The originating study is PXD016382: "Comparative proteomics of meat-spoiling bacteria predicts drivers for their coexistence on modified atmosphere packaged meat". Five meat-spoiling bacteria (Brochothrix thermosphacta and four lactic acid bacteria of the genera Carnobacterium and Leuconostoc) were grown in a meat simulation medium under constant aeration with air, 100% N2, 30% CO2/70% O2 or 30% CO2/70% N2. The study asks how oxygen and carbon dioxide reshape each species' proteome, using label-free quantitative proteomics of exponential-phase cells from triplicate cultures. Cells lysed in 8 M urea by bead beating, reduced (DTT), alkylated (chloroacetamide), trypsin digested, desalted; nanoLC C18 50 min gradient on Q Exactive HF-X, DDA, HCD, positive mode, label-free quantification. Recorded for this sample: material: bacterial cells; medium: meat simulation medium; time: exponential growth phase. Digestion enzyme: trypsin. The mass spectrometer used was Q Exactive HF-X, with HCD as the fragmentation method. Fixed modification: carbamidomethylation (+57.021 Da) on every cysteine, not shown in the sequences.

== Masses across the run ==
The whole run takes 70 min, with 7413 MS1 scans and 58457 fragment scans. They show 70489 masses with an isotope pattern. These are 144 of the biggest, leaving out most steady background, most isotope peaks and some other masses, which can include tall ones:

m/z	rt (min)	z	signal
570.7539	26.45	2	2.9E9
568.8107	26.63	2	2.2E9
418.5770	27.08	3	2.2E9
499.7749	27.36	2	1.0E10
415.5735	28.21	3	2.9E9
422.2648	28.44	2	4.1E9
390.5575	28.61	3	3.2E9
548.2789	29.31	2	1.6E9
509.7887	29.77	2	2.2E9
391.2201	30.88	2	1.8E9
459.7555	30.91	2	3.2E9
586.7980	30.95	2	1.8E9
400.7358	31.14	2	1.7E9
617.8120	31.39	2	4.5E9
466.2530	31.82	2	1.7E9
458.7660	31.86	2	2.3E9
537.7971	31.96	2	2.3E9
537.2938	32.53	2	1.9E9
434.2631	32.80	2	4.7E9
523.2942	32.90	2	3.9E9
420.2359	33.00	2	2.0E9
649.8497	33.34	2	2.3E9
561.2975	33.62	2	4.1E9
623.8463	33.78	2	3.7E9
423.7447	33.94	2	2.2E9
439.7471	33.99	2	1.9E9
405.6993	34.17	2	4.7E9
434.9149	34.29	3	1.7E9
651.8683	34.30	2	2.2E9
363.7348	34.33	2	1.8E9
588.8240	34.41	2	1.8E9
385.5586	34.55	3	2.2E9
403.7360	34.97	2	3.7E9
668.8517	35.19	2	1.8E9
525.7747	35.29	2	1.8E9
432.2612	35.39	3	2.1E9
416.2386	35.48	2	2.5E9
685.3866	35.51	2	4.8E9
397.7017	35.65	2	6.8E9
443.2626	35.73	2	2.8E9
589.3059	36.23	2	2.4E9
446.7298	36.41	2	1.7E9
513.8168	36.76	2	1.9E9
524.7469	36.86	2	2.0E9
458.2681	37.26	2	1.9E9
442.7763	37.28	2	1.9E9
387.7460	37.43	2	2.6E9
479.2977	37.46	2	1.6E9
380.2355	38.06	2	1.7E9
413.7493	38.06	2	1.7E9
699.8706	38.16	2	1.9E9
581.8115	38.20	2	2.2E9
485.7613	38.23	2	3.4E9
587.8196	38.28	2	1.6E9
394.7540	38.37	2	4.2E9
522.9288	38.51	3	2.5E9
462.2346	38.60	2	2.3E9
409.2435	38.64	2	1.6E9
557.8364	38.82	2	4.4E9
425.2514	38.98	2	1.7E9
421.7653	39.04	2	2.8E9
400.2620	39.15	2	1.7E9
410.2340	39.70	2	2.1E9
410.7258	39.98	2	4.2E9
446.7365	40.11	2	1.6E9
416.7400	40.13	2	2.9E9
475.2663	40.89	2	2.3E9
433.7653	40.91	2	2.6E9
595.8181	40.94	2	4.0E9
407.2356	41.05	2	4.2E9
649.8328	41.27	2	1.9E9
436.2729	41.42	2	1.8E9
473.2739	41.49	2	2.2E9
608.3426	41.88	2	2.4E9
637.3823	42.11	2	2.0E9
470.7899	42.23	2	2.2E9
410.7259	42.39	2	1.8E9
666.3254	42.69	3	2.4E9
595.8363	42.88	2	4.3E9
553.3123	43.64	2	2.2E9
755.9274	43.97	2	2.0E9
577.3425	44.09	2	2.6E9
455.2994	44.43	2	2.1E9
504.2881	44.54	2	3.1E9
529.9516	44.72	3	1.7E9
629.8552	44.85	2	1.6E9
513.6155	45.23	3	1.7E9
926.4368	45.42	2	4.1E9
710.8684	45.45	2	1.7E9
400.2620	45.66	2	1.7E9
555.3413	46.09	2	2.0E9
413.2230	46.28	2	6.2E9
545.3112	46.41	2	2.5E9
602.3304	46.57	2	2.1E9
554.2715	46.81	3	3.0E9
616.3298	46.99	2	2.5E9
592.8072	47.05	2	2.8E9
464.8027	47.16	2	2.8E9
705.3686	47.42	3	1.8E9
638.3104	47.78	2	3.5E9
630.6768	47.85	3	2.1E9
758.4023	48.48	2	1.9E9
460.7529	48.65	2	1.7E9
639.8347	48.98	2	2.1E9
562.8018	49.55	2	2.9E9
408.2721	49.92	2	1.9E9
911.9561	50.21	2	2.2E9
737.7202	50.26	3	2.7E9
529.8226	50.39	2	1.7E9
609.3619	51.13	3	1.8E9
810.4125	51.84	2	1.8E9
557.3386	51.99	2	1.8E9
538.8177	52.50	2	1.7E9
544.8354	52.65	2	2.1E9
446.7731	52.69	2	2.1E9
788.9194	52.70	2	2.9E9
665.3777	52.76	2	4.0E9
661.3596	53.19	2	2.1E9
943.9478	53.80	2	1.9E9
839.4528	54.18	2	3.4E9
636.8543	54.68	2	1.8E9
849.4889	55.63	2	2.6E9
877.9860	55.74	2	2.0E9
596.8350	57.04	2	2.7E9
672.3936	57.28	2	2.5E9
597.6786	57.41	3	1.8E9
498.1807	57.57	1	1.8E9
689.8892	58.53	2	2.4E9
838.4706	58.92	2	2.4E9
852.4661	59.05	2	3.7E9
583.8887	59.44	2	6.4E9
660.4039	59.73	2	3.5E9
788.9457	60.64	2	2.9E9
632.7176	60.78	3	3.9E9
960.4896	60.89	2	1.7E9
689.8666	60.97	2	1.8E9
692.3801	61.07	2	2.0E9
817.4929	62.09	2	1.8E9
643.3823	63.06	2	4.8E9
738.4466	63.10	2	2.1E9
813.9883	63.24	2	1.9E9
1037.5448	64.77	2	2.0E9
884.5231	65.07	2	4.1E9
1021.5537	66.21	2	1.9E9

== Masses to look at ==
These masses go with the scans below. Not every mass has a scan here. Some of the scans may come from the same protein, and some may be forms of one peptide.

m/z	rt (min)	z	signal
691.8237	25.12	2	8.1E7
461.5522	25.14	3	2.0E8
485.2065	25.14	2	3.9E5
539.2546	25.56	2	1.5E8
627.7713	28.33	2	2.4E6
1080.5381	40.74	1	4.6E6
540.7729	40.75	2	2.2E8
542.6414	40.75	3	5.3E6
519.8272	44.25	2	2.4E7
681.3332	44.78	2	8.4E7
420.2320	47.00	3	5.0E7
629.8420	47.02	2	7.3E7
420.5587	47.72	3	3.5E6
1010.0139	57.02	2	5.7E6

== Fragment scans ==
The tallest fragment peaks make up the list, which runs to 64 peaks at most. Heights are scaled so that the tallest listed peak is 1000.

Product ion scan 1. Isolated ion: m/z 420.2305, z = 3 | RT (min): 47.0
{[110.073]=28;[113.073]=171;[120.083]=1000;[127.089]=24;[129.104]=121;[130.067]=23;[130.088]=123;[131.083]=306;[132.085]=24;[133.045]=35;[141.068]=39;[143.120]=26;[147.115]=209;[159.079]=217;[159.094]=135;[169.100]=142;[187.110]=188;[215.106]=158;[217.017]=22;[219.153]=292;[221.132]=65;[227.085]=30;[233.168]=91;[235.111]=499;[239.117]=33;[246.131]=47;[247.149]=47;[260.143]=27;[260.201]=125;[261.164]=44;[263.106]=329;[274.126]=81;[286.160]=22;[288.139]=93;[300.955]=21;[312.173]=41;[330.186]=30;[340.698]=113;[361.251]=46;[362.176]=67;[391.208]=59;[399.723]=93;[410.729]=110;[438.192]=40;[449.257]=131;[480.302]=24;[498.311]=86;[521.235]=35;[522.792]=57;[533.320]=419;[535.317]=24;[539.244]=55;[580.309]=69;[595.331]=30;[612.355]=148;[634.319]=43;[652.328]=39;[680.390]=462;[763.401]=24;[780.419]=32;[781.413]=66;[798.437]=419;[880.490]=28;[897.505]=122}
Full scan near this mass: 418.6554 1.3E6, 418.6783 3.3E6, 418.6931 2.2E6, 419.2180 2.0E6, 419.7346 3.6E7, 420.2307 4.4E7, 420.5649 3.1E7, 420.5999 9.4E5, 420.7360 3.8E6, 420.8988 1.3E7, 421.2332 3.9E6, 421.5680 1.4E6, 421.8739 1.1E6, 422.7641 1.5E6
Annotated peaks: 147.115 y1 +K, 260.201 y2 +I, 361.251 y3 +T, 498.311 y4 +H, 612.355 y5 +N, 798.437 y6 +W, 399.723 y6^2, 897.505 y7 +V, 449.257 y7^2, 522.792 y8^2 +F, 580.309 y9^2 +D, 215.106 b2 +VD, 362.176 b3 +F, 129.104 y1-18, 130.088 y1-17, 480.302 y4-18, 595.331 y5-17, 781.413 y6-17, 391.208 y6-17^2, 187.110 a2, 219.153 int FV-28, 235.111 int DF-28, 239.117 int HT, 247.149 int FV, 263.106 int DF, 286.160 int VW, 438.192 int WNH, 539.244 int WNHT, 110.073 Imm-H, 120.083 Imm-F, 159.094 Imm-W
Match: VDFVWNHTIK
Match probability: 99%
Protein: Thioredoxin reductase (trxB, A0A1D2LGG2)

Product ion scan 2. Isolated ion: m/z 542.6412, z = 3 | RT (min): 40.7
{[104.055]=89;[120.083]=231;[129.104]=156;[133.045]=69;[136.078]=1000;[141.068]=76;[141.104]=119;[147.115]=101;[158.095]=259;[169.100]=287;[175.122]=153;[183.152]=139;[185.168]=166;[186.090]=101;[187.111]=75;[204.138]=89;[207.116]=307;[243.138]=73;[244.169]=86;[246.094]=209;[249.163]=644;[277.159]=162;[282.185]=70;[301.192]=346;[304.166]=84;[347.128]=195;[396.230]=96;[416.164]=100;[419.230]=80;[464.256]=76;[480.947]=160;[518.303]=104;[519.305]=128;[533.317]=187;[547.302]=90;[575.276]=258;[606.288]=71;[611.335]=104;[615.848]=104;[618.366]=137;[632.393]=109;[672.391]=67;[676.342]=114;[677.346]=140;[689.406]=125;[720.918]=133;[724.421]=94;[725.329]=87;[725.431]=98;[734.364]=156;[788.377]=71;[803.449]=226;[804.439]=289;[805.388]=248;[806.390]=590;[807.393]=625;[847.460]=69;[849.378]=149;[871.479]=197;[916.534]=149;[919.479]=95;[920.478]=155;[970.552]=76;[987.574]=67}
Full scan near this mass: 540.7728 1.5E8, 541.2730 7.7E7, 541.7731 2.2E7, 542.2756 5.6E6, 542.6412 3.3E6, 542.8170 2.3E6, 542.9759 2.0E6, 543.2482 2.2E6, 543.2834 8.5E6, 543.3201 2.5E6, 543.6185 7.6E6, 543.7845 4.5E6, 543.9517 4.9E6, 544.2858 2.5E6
Annotated peaks: 147.115 y1 +K, 606.288 y6, 847.460 y8 +LK, 615.848 y12^2, 672.391 y13^2 +I, 720.918 y14^2 +P, 480.947 y14^3, 186.090 b2 +NA, 396.230 b4 +PI, 129.104 y1-18, 158.095 a2
Match: NAPINAVVLKGEDASK
Match probability: 90%
Protein: Putative hemin transport system permease protein HrtB (BTBSAS_210012, A0A1D2KDE2)
Probably mixed in: KGIYAVGDVCTYPGK, charge 3, m/z 543.28; its peaks: 204.138 y2, 301.192 y3, 464.256 y4, 533.317 b5, 689.406 b7, 804.439 b8

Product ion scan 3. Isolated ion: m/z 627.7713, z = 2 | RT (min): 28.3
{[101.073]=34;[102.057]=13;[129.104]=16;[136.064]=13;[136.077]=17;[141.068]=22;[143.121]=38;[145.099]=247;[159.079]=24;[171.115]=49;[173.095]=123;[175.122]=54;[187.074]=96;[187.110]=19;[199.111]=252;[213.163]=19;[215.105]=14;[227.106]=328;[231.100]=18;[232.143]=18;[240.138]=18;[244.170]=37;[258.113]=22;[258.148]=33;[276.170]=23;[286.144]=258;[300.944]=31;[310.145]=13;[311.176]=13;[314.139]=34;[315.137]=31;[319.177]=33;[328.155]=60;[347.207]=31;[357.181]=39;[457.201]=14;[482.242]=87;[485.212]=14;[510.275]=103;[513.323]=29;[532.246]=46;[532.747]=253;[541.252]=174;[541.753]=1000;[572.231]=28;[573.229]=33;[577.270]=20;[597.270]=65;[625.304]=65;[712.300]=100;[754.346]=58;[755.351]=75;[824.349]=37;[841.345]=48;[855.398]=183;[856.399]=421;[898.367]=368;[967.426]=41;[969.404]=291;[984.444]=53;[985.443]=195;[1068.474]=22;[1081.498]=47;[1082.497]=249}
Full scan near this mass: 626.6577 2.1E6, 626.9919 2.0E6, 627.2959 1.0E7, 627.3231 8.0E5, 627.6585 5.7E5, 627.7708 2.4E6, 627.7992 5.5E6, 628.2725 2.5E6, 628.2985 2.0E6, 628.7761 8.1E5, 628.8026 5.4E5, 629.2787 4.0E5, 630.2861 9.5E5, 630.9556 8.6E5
Annotated peaks: 175.122 y1 +R, 232.143 y2 +G, 319.177 y3 +S, 482.242 y4 +Y, 597.270 y5 +D, 712.300 y6 +D, 841.345 y7 +E, 898.367 y8 +G, 969.404 y9 +A, 1068.474 y10 +V, 187.074 b2 +AD, 286.144 b3 +V, 357.181 b4 +A, 159.079 a2, 258.148 a3, 258.113 int AGE, 102.057 Imm-E, 136.077 Imm-Y
Match: ADVAGEDDYSGR
Match probability: 90%
Protein: Thioredoxin reductase (trxB, A0A1D2LGG2)
Probably mixed in: TAPETEDYATR, charge 2, m/z 627.30; its peaks: 173.095 b2, 276.170 y2, 347.207 y3, 510.275 y4, 625.304 y5, 754.346 y6, 855.398 y7, 984.444 y8, 1081.498 y9

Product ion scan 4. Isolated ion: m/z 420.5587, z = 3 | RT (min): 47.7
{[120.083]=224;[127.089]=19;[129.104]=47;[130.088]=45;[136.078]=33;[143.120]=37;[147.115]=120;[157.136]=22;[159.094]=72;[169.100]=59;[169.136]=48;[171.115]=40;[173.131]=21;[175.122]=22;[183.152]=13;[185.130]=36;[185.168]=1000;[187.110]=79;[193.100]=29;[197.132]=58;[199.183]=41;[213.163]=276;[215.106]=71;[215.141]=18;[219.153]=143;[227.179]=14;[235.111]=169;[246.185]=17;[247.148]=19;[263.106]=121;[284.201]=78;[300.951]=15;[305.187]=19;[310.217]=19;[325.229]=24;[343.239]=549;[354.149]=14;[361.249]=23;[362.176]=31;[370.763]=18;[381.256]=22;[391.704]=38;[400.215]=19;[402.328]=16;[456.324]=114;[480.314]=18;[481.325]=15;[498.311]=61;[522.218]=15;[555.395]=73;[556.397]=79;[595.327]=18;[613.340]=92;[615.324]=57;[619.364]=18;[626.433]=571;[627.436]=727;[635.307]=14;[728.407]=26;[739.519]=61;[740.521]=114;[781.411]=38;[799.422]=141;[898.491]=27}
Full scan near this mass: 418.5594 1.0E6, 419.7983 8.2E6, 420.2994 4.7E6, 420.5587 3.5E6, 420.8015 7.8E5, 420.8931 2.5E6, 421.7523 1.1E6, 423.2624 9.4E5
Compared with scan 1, this peptide measures about 0.98 Da heavier. Shared peaks include that scan's b2, b3, y1, y3 and y4. Moved by the same mass, divided by the ion's charge: scan 1's y5 to 613.340, y6 to 799.422, y6^2 to 400.215, y7 to 898.491.
Annotated peaks: 147.115 y1 +K, 361.249 y3 +TI, 498.311 y4 +H, 613.340 y5 +N[Deamidated], 799.422 y6 +W, 400.215 y6^2, 898.491 y7 +V, 215.106 b2 +VD, 362.176 b3 +F, 129.104 y1-18, 130.088 y1-17, 343.239 y3-18, 595.327 y5-18, 781.411 y6-18, 391.704 y6-17^2, 187.110 a2, 354.149 int N[Deamidated]HT, 120.083 Imm-F, 159.094 Imm-W
Match: VDFVWN[Deamidated]HTIK
Match probability: 99%
Protein: Thioredoxin reductase (trxB, A0A1D2LGG2)

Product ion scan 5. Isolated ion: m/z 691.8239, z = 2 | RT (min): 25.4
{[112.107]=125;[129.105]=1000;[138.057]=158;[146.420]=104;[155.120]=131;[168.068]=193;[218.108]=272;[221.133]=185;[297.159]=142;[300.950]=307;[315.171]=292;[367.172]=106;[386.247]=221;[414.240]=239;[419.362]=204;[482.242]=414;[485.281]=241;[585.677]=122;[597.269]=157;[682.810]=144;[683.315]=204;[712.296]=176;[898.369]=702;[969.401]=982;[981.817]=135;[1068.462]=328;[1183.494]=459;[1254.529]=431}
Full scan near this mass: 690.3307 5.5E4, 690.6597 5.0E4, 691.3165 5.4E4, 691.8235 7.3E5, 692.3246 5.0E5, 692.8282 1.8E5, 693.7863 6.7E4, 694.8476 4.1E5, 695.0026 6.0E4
Relative to scan 3, this peptide measures about 128.11 Da heavier. The peaks in common include that scan's y4, y5, y6, y8, y9 and y10. Moved by the same mass: that scan's b2 to 315.171 (b3 here), b3 to 414.240 (b4 here), b4 to 485.281 (b5 here).
Annotated peaks: 482.242 y4, 597.269 y5 +D, 712.296 y6 +D, 898.369 y8 +GE, 969.401 y9 +A, 1068.462 y10 +V, 1183.494 y11 +D, 1254.529 y12 +A, 315.171 b3 +KAD, 414.240 b4 +V, 485.281 b5 +A, 297.159 b3-18, 386.247 a4, 682.810 parent-18^2, 683.315 parent-17^2
Match: KADVAGEDDYSGR
Match probability: 99%
Protein: Thioredoxin reductase (trxB, A0A1D2LGG2)

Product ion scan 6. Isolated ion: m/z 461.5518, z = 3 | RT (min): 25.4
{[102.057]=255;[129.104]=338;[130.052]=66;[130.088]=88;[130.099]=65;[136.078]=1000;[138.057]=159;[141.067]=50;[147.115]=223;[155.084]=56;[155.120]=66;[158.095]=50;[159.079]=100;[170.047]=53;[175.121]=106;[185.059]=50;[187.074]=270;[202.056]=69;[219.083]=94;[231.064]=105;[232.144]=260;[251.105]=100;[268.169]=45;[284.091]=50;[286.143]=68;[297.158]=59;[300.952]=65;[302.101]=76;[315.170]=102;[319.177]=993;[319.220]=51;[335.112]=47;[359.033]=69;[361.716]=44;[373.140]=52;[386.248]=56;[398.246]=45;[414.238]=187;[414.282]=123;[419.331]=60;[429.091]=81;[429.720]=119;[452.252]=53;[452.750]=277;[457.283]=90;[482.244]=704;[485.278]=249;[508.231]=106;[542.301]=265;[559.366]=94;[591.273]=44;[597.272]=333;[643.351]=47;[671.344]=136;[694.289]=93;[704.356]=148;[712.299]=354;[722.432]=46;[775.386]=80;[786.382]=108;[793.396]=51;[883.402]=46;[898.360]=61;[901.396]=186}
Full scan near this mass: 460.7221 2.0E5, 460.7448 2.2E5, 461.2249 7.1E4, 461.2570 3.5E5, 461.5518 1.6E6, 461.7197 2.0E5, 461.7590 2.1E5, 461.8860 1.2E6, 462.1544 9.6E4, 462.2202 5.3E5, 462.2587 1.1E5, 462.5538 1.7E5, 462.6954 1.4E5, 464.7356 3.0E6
Same neutral mass as scan 5, in a different charge state and at about the same time. The peaks in common include scan 5's b3, b4, b5, y4, y5, y6 and y8.
Annotated peaks: 175.121 y1 +R, 232.144 y2 +G, 319.177 y3 +S, 482.244 y4 +Y, 597.272 y5 +D, 712.299 y6 +D, 898.360 y8 +GE, 315.170 b3 +KAD, 414.238 b4 +V, 485.278 b5 +A, 542.301 b6 +G, 671.344 b7 +E, 901.396 b9 +DD, 158.095 y1-17, 694.289 y6-18, 297.158 b3-18, 386.248 a4, 457.283 a5, 643.351 a7, 159.079 int AD-28, 187.074 int AD, 231.064 int DD, 251.105 int YS, 284.091 int GED-18, 286.143 int ADV, 302.101 int GED, 373.140 int AGED, 102.057 Imm-E, 136.078 Imm-Y
Match: KADVAGEDDYSGR
Match probability: 99%
Protein: Thioredoxin reductase (trxB, A0A1D2LGG2)

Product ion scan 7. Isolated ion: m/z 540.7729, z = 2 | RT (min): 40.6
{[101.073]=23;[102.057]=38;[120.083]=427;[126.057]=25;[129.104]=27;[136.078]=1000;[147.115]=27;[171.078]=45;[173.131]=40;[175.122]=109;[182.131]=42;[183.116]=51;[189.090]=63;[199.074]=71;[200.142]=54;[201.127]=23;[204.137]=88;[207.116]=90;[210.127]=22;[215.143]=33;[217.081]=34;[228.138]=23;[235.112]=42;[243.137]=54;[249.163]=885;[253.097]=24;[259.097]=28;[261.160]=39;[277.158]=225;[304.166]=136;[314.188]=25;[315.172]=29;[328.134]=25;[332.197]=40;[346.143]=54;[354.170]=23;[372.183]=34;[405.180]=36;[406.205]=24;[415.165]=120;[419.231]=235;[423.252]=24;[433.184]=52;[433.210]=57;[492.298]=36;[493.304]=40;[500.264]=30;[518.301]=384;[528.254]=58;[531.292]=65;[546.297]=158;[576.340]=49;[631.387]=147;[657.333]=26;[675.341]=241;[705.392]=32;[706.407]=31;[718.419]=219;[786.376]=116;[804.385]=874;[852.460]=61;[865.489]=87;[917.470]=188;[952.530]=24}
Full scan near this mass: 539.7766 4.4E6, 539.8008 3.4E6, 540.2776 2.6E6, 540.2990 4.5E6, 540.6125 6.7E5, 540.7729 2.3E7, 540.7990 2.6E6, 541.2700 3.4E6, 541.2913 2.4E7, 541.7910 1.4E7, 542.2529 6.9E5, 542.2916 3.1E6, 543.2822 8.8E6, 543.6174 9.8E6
Annotated peaks: 175.122 y1 +R, 304.166 y2 +E, 433.210 y3 +E, 546.297 y4 +L, 675.341 y5 +E, 804.385 y6 +E, 917.470 y7 +L, 277.158 b2 +YL, 406.205 b3 +E, 657.333 y5-18, 786.376 y6-18, 249.163 a2, 215.143 int LE-28, 243.137 int LE, 259.097 int EE, 354.170 int LEE-18, 372.183 int LEE, 102.057 Imm-E, 136.078 Imm-Y
Match: YLEELEER
Match probability: 99%
Protein: Thioredoxin reductase (trxB, A0A1D2LGG2)
Probably mixed in: ESFSIVSQGK, charge 2, m/z 541.29; its peaks: 147.115 y1, 204.137 y2, 332.197 y3, 419.231 y4, 518.301 y5, 631.387 y6, 718.419 y7, 865.489 y8, 952.530 y9

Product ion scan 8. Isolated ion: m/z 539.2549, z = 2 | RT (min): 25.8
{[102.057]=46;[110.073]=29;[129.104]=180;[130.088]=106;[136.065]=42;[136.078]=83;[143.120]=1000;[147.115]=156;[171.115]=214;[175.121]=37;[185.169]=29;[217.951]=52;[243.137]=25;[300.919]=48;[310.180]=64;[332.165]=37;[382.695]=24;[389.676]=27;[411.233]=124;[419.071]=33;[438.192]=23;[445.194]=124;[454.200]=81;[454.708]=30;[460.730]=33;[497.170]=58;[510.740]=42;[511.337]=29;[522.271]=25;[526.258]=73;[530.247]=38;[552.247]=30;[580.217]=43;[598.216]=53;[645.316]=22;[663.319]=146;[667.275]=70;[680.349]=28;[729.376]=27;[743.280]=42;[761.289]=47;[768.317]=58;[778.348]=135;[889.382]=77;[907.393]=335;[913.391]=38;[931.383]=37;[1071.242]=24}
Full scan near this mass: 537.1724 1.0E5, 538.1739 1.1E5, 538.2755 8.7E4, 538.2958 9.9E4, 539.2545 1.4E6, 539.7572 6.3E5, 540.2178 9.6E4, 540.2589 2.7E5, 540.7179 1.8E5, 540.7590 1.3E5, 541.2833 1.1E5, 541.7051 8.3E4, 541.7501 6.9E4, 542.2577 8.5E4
Annotated peaks: 147.115 y1 +K, 310.180 y2 +Y, 411.233 y3 +T, 526.258 y4 +D, 663.319 y5 +H, 332.165 y5^2, 778.348 y6 +D, 389.676 y6^2, 907.393 y7 +E, 454.200 y7^2, 510.740 y8^2 +I, 171.115 b2 +GI, 552.247 b5 +EDH, 667.275 b6 +D, 768.317 b7 +T, 931.383 b8 +Y, 129.104 y1-18, 130.088 y1-17, 645.316 y5-18, 889.382 y7-18, 445.194 y7-18^2, 913.391 b8-18, 143.120 a2, 530.247 parent-18^2, 243.137 int IE, 497.170 int EDHD, 102.057 Imm-E, 110.073 Imm-H, 136.078 Imm-Y
Match: GIEDHDTYK
Match probability: 99%
Protein: Thioredoxin reductase (trxB, A0A1D2LGG2)

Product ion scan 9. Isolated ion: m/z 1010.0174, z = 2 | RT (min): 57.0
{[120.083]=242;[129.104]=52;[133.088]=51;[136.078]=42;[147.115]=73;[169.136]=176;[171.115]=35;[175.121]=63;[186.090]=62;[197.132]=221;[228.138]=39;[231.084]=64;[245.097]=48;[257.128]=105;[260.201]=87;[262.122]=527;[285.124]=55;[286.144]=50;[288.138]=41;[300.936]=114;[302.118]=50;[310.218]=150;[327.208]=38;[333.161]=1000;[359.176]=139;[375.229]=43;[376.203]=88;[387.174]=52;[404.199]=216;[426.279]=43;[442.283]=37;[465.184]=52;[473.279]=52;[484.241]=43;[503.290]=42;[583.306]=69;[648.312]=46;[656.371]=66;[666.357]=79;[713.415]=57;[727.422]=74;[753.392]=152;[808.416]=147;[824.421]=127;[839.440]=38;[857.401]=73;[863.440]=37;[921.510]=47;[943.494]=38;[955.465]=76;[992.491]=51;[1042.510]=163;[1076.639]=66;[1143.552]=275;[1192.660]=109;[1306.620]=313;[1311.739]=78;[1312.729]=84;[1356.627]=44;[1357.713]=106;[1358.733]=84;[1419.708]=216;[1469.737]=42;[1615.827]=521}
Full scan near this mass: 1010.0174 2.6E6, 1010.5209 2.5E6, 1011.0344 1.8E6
Annotated peaks: 147.115 y1 +K, 260.201 y2 +L, 375.229 y3 +D, 503.290 y4 +Q, 666.357 y5 +Y, 753.392 y6 +S, 824.421 y7 +A, 955.465 y8 +M, 1042.510 y9 +S, 1143.552 y10 +T, 1306.620 y11 +Y, 1419.708 y12 +L, 1615.827 y14 +PV, 808.416 y14^2, 262.122 b2 +FN, 333.161 b3 +A, 404.199 b4 +A, 713.415 b7 +PVL, 129.104 y1-18, 245.097 b2-17, 387.174 b4-17, 376.203 a4, 169.136 int PV-28, 186.090 int NA, 197.132 int PV, 257.128 int NAA, 310.218 int PVL, 473.279 int PVLY, 120.083 Imm-F, 136.078 Imm-Y
Match: FNAAPVLYTSMASYQDLK
Match probability: 99%
Protein: Putative hemin transport system permease protein HrtB (BTBSAS_210012, A0A1D2KDE2)

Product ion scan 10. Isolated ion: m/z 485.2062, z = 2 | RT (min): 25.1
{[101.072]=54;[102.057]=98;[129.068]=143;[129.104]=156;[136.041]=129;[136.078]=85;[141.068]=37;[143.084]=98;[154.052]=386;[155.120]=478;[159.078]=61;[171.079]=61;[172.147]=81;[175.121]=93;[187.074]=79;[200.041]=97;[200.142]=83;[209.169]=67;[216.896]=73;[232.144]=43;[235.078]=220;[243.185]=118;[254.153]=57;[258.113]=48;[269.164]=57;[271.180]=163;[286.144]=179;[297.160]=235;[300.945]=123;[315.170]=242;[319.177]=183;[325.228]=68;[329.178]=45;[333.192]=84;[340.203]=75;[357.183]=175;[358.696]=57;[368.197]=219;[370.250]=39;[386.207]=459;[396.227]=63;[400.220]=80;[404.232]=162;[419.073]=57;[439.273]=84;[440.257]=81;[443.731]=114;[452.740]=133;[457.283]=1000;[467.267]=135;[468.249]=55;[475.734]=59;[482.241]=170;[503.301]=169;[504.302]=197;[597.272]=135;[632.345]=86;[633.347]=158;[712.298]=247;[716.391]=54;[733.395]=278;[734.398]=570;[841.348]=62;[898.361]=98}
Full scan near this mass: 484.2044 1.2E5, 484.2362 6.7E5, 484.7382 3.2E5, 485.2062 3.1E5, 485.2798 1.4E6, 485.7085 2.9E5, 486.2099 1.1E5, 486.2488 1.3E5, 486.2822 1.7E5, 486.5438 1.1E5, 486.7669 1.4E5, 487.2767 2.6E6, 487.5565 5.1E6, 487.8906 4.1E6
Against scan 3, this peptide measures about 285.13 Da lighter. The peaks in common include that scan's y1, y2, y3, y4, y5, y6, y7 and y8.
Annotated peaks: 175.121 y1 +R, 232.144 y2 +G, 319.177 y3 +S, 482.241 y4 +Y, 597.272 y5 +D, 712.298 y6 +D, 841.348 y7 +E, 898.361 y8 +G, 129.068 b2 +AG, 258.113 b3 +E, 101.072 a2, 102.057 Imm-E, 136.078 Imm-Y
Match: AGEDDYSGR
Match probability: 90%
Protein: Thioredoxin reductase (trxB, A0A1D2LGG2)

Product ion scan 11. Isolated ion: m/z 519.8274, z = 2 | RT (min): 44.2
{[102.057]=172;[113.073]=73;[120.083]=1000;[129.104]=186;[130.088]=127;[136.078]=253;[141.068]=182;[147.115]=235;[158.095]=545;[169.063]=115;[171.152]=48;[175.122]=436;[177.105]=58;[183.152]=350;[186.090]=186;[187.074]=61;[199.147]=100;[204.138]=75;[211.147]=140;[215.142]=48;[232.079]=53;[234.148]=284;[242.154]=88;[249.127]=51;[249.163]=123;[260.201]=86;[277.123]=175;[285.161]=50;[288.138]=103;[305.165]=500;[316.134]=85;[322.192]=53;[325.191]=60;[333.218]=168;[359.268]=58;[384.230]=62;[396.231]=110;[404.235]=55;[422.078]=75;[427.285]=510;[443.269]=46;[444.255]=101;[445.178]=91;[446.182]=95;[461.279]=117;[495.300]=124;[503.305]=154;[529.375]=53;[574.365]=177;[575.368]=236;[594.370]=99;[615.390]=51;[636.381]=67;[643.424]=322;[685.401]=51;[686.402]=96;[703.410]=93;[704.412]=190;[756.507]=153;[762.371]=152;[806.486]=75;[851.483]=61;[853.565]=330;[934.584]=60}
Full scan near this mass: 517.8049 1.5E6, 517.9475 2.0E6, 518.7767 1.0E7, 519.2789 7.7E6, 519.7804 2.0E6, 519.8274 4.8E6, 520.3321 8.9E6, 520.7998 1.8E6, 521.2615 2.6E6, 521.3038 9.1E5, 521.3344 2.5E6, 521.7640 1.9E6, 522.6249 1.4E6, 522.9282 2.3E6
Relative to scan 2, the neutral mass is about 587.26 Da lighter. The peaks in common include scan 2's b2, b4 and y1. Shifted by that mass, divided by the ion's charge: scan 2's y8 to 260.201 (y2 here), y14^2 to 427.285 (y8^2 here).
Annotated peaks: 147.115 y1 +K, 260.201 y2 +L, 359.268 y3 +V, 529.375 y5 +AV, 643.424 y6 +N, 756.507 y7 +I, 853.565 y8 +P, 427.285 y8^2, 186.090 b2 +NA, 396.231 b4 +PI, 129.104 y1-18, 130.088 y1-17, 169.063 b2-17, 158.095 a2, 285.161 int NAV, 325.191 int PIN, 384.230 int NAVV, 495.300 int PINAV, 594.370 int PINAVV
Match: NAPINAVVLK
Match probability: 99%
Protein: Putative hemin transport system permease protein HrtB (BTBSAS_210012, A0A1D2KDE2)
Probably mixed in: EGFELQVSK, charge 2, m/z 518.78; its peaks: 187.074 b2, 234.148 y2, 333.218 y3, 461.279 y4, 574.365 y5, 703.410 y6

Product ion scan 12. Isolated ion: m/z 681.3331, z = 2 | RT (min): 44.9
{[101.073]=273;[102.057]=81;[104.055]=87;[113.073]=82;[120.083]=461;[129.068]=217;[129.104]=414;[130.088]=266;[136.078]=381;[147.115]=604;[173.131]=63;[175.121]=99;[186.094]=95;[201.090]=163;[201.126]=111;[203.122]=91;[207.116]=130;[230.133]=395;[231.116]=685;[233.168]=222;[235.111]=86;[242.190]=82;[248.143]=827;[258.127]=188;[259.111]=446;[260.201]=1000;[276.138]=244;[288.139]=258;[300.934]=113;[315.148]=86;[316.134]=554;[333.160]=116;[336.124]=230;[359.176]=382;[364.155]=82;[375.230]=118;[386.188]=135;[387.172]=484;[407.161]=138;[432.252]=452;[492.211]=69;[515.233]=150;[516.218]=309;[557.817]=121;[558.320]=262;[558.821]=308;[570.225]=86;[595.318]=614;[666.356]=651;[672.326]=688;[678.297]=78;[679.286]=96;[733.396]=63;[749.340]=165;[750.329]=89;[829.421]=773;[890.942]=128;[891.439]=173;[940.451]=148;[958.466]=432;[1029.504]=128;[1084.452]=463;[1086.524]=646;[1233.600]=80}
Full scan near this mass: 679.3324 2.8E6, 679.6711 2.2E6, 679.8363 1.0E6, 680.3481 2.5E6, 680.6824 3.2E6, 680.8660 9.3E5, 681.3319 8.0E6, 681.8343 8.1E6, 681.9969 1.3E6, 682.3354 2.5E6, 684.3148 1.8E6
Annotated peaks: 147.115 y1 +K, 260.201 y2 +I, 375.230 y3 +D, 432.252 y4 +G, 595.318 y5 +Y, 666.356 y6 +A, 829.421 y7 +Y, 958.466 y8 +E, 1029.504 y9 +A, 1086.524 y10 +G, 1233.600 y11 +F, 276.138 b2 +QF, 333.160 b3 +G, 129.104 y1-18, 130.088 y1-17, 242.190 y2-18, 940.451 y8-18, 258.127 b2-18, 259.111 b2-17, 315.148 b3-18, 316.134 b3-17, 386.188 b4-18, 387.172 b4-17, 515.233 b5-18, 516.218 b5-17, 678.297 b6-18, 679.286 b6-17, 749.340 b7-18, 1084.452 b10-18, 101.073 a1, 248.143 a2, 672.326 parent-18^2, 129.068 int GA, 201.090 int AE, 207.116 int YA-28, 235.111 int YA, 336.124 int YGD, 364.155 int AEY, 407.161 int AYGD, 102.057 Imm-E, 120.083 Imm-F, 136.078 Imm-Y
Match: QFGAEYAYGDIK
Match probability: 99%
Protein: Thioredoxin reductase (trxB, A0A1D2LGG2)

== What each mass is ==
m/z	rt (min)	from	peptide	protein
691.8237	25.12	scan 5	KADVAGEDDYSGR	trxB
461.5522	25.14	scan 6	KADVAGEDDYSGR	trxB
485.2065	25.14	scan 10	AGEDDYSGR	trxB
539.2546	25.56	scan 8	GIEDHDTYK	trxB
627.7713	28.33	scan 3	ADVAGEDDYSGR	trxB
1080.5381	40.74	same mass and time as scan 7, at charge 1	YLEELEER	trxB
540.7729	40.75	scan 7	YLEELEER	trxB
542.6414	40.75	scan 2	NAPINAVVLKGEDASK	Putative hemin transport system permease protein HrtB (A0A1D2KDE2)
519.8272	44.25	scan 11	NAPINAVVLK	Putative hemin transport system permease protein HrtB (A0A1D2KDE2)
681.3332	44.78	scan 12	QFGAEYAYGDIK	trxB
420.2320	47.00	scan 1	VDFVWNHTIK	trxB
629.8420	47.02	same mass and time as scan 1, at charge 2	VDFVWNHTIK	trxB
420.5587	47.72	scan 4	VDFVWN[Deamidated]HTIK	trxB
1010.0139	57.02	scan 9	FNAAPVLYTSMASYQDLK	Putative hemin transport system permease protein HrtB (A0A1D2KDE2)

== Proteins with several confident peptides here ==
- Scans 1, 3, 4, 5, 6, 7, 8, 10 and 12: 7 peptides of Thioredoxin reductase (trxB, A0A1D2LGG2). These scans cover residues 75-95, 119-131, 197-206 and 305-312 of its 319 residues.
- Scans 2, 9 and 11: 3 peptides of Putative hemin transport system permease protein HrtB (BTBSAS_210012, A0A1D2KDE2). These scans cover residues 170-187 and 195-210 of its 358 residues.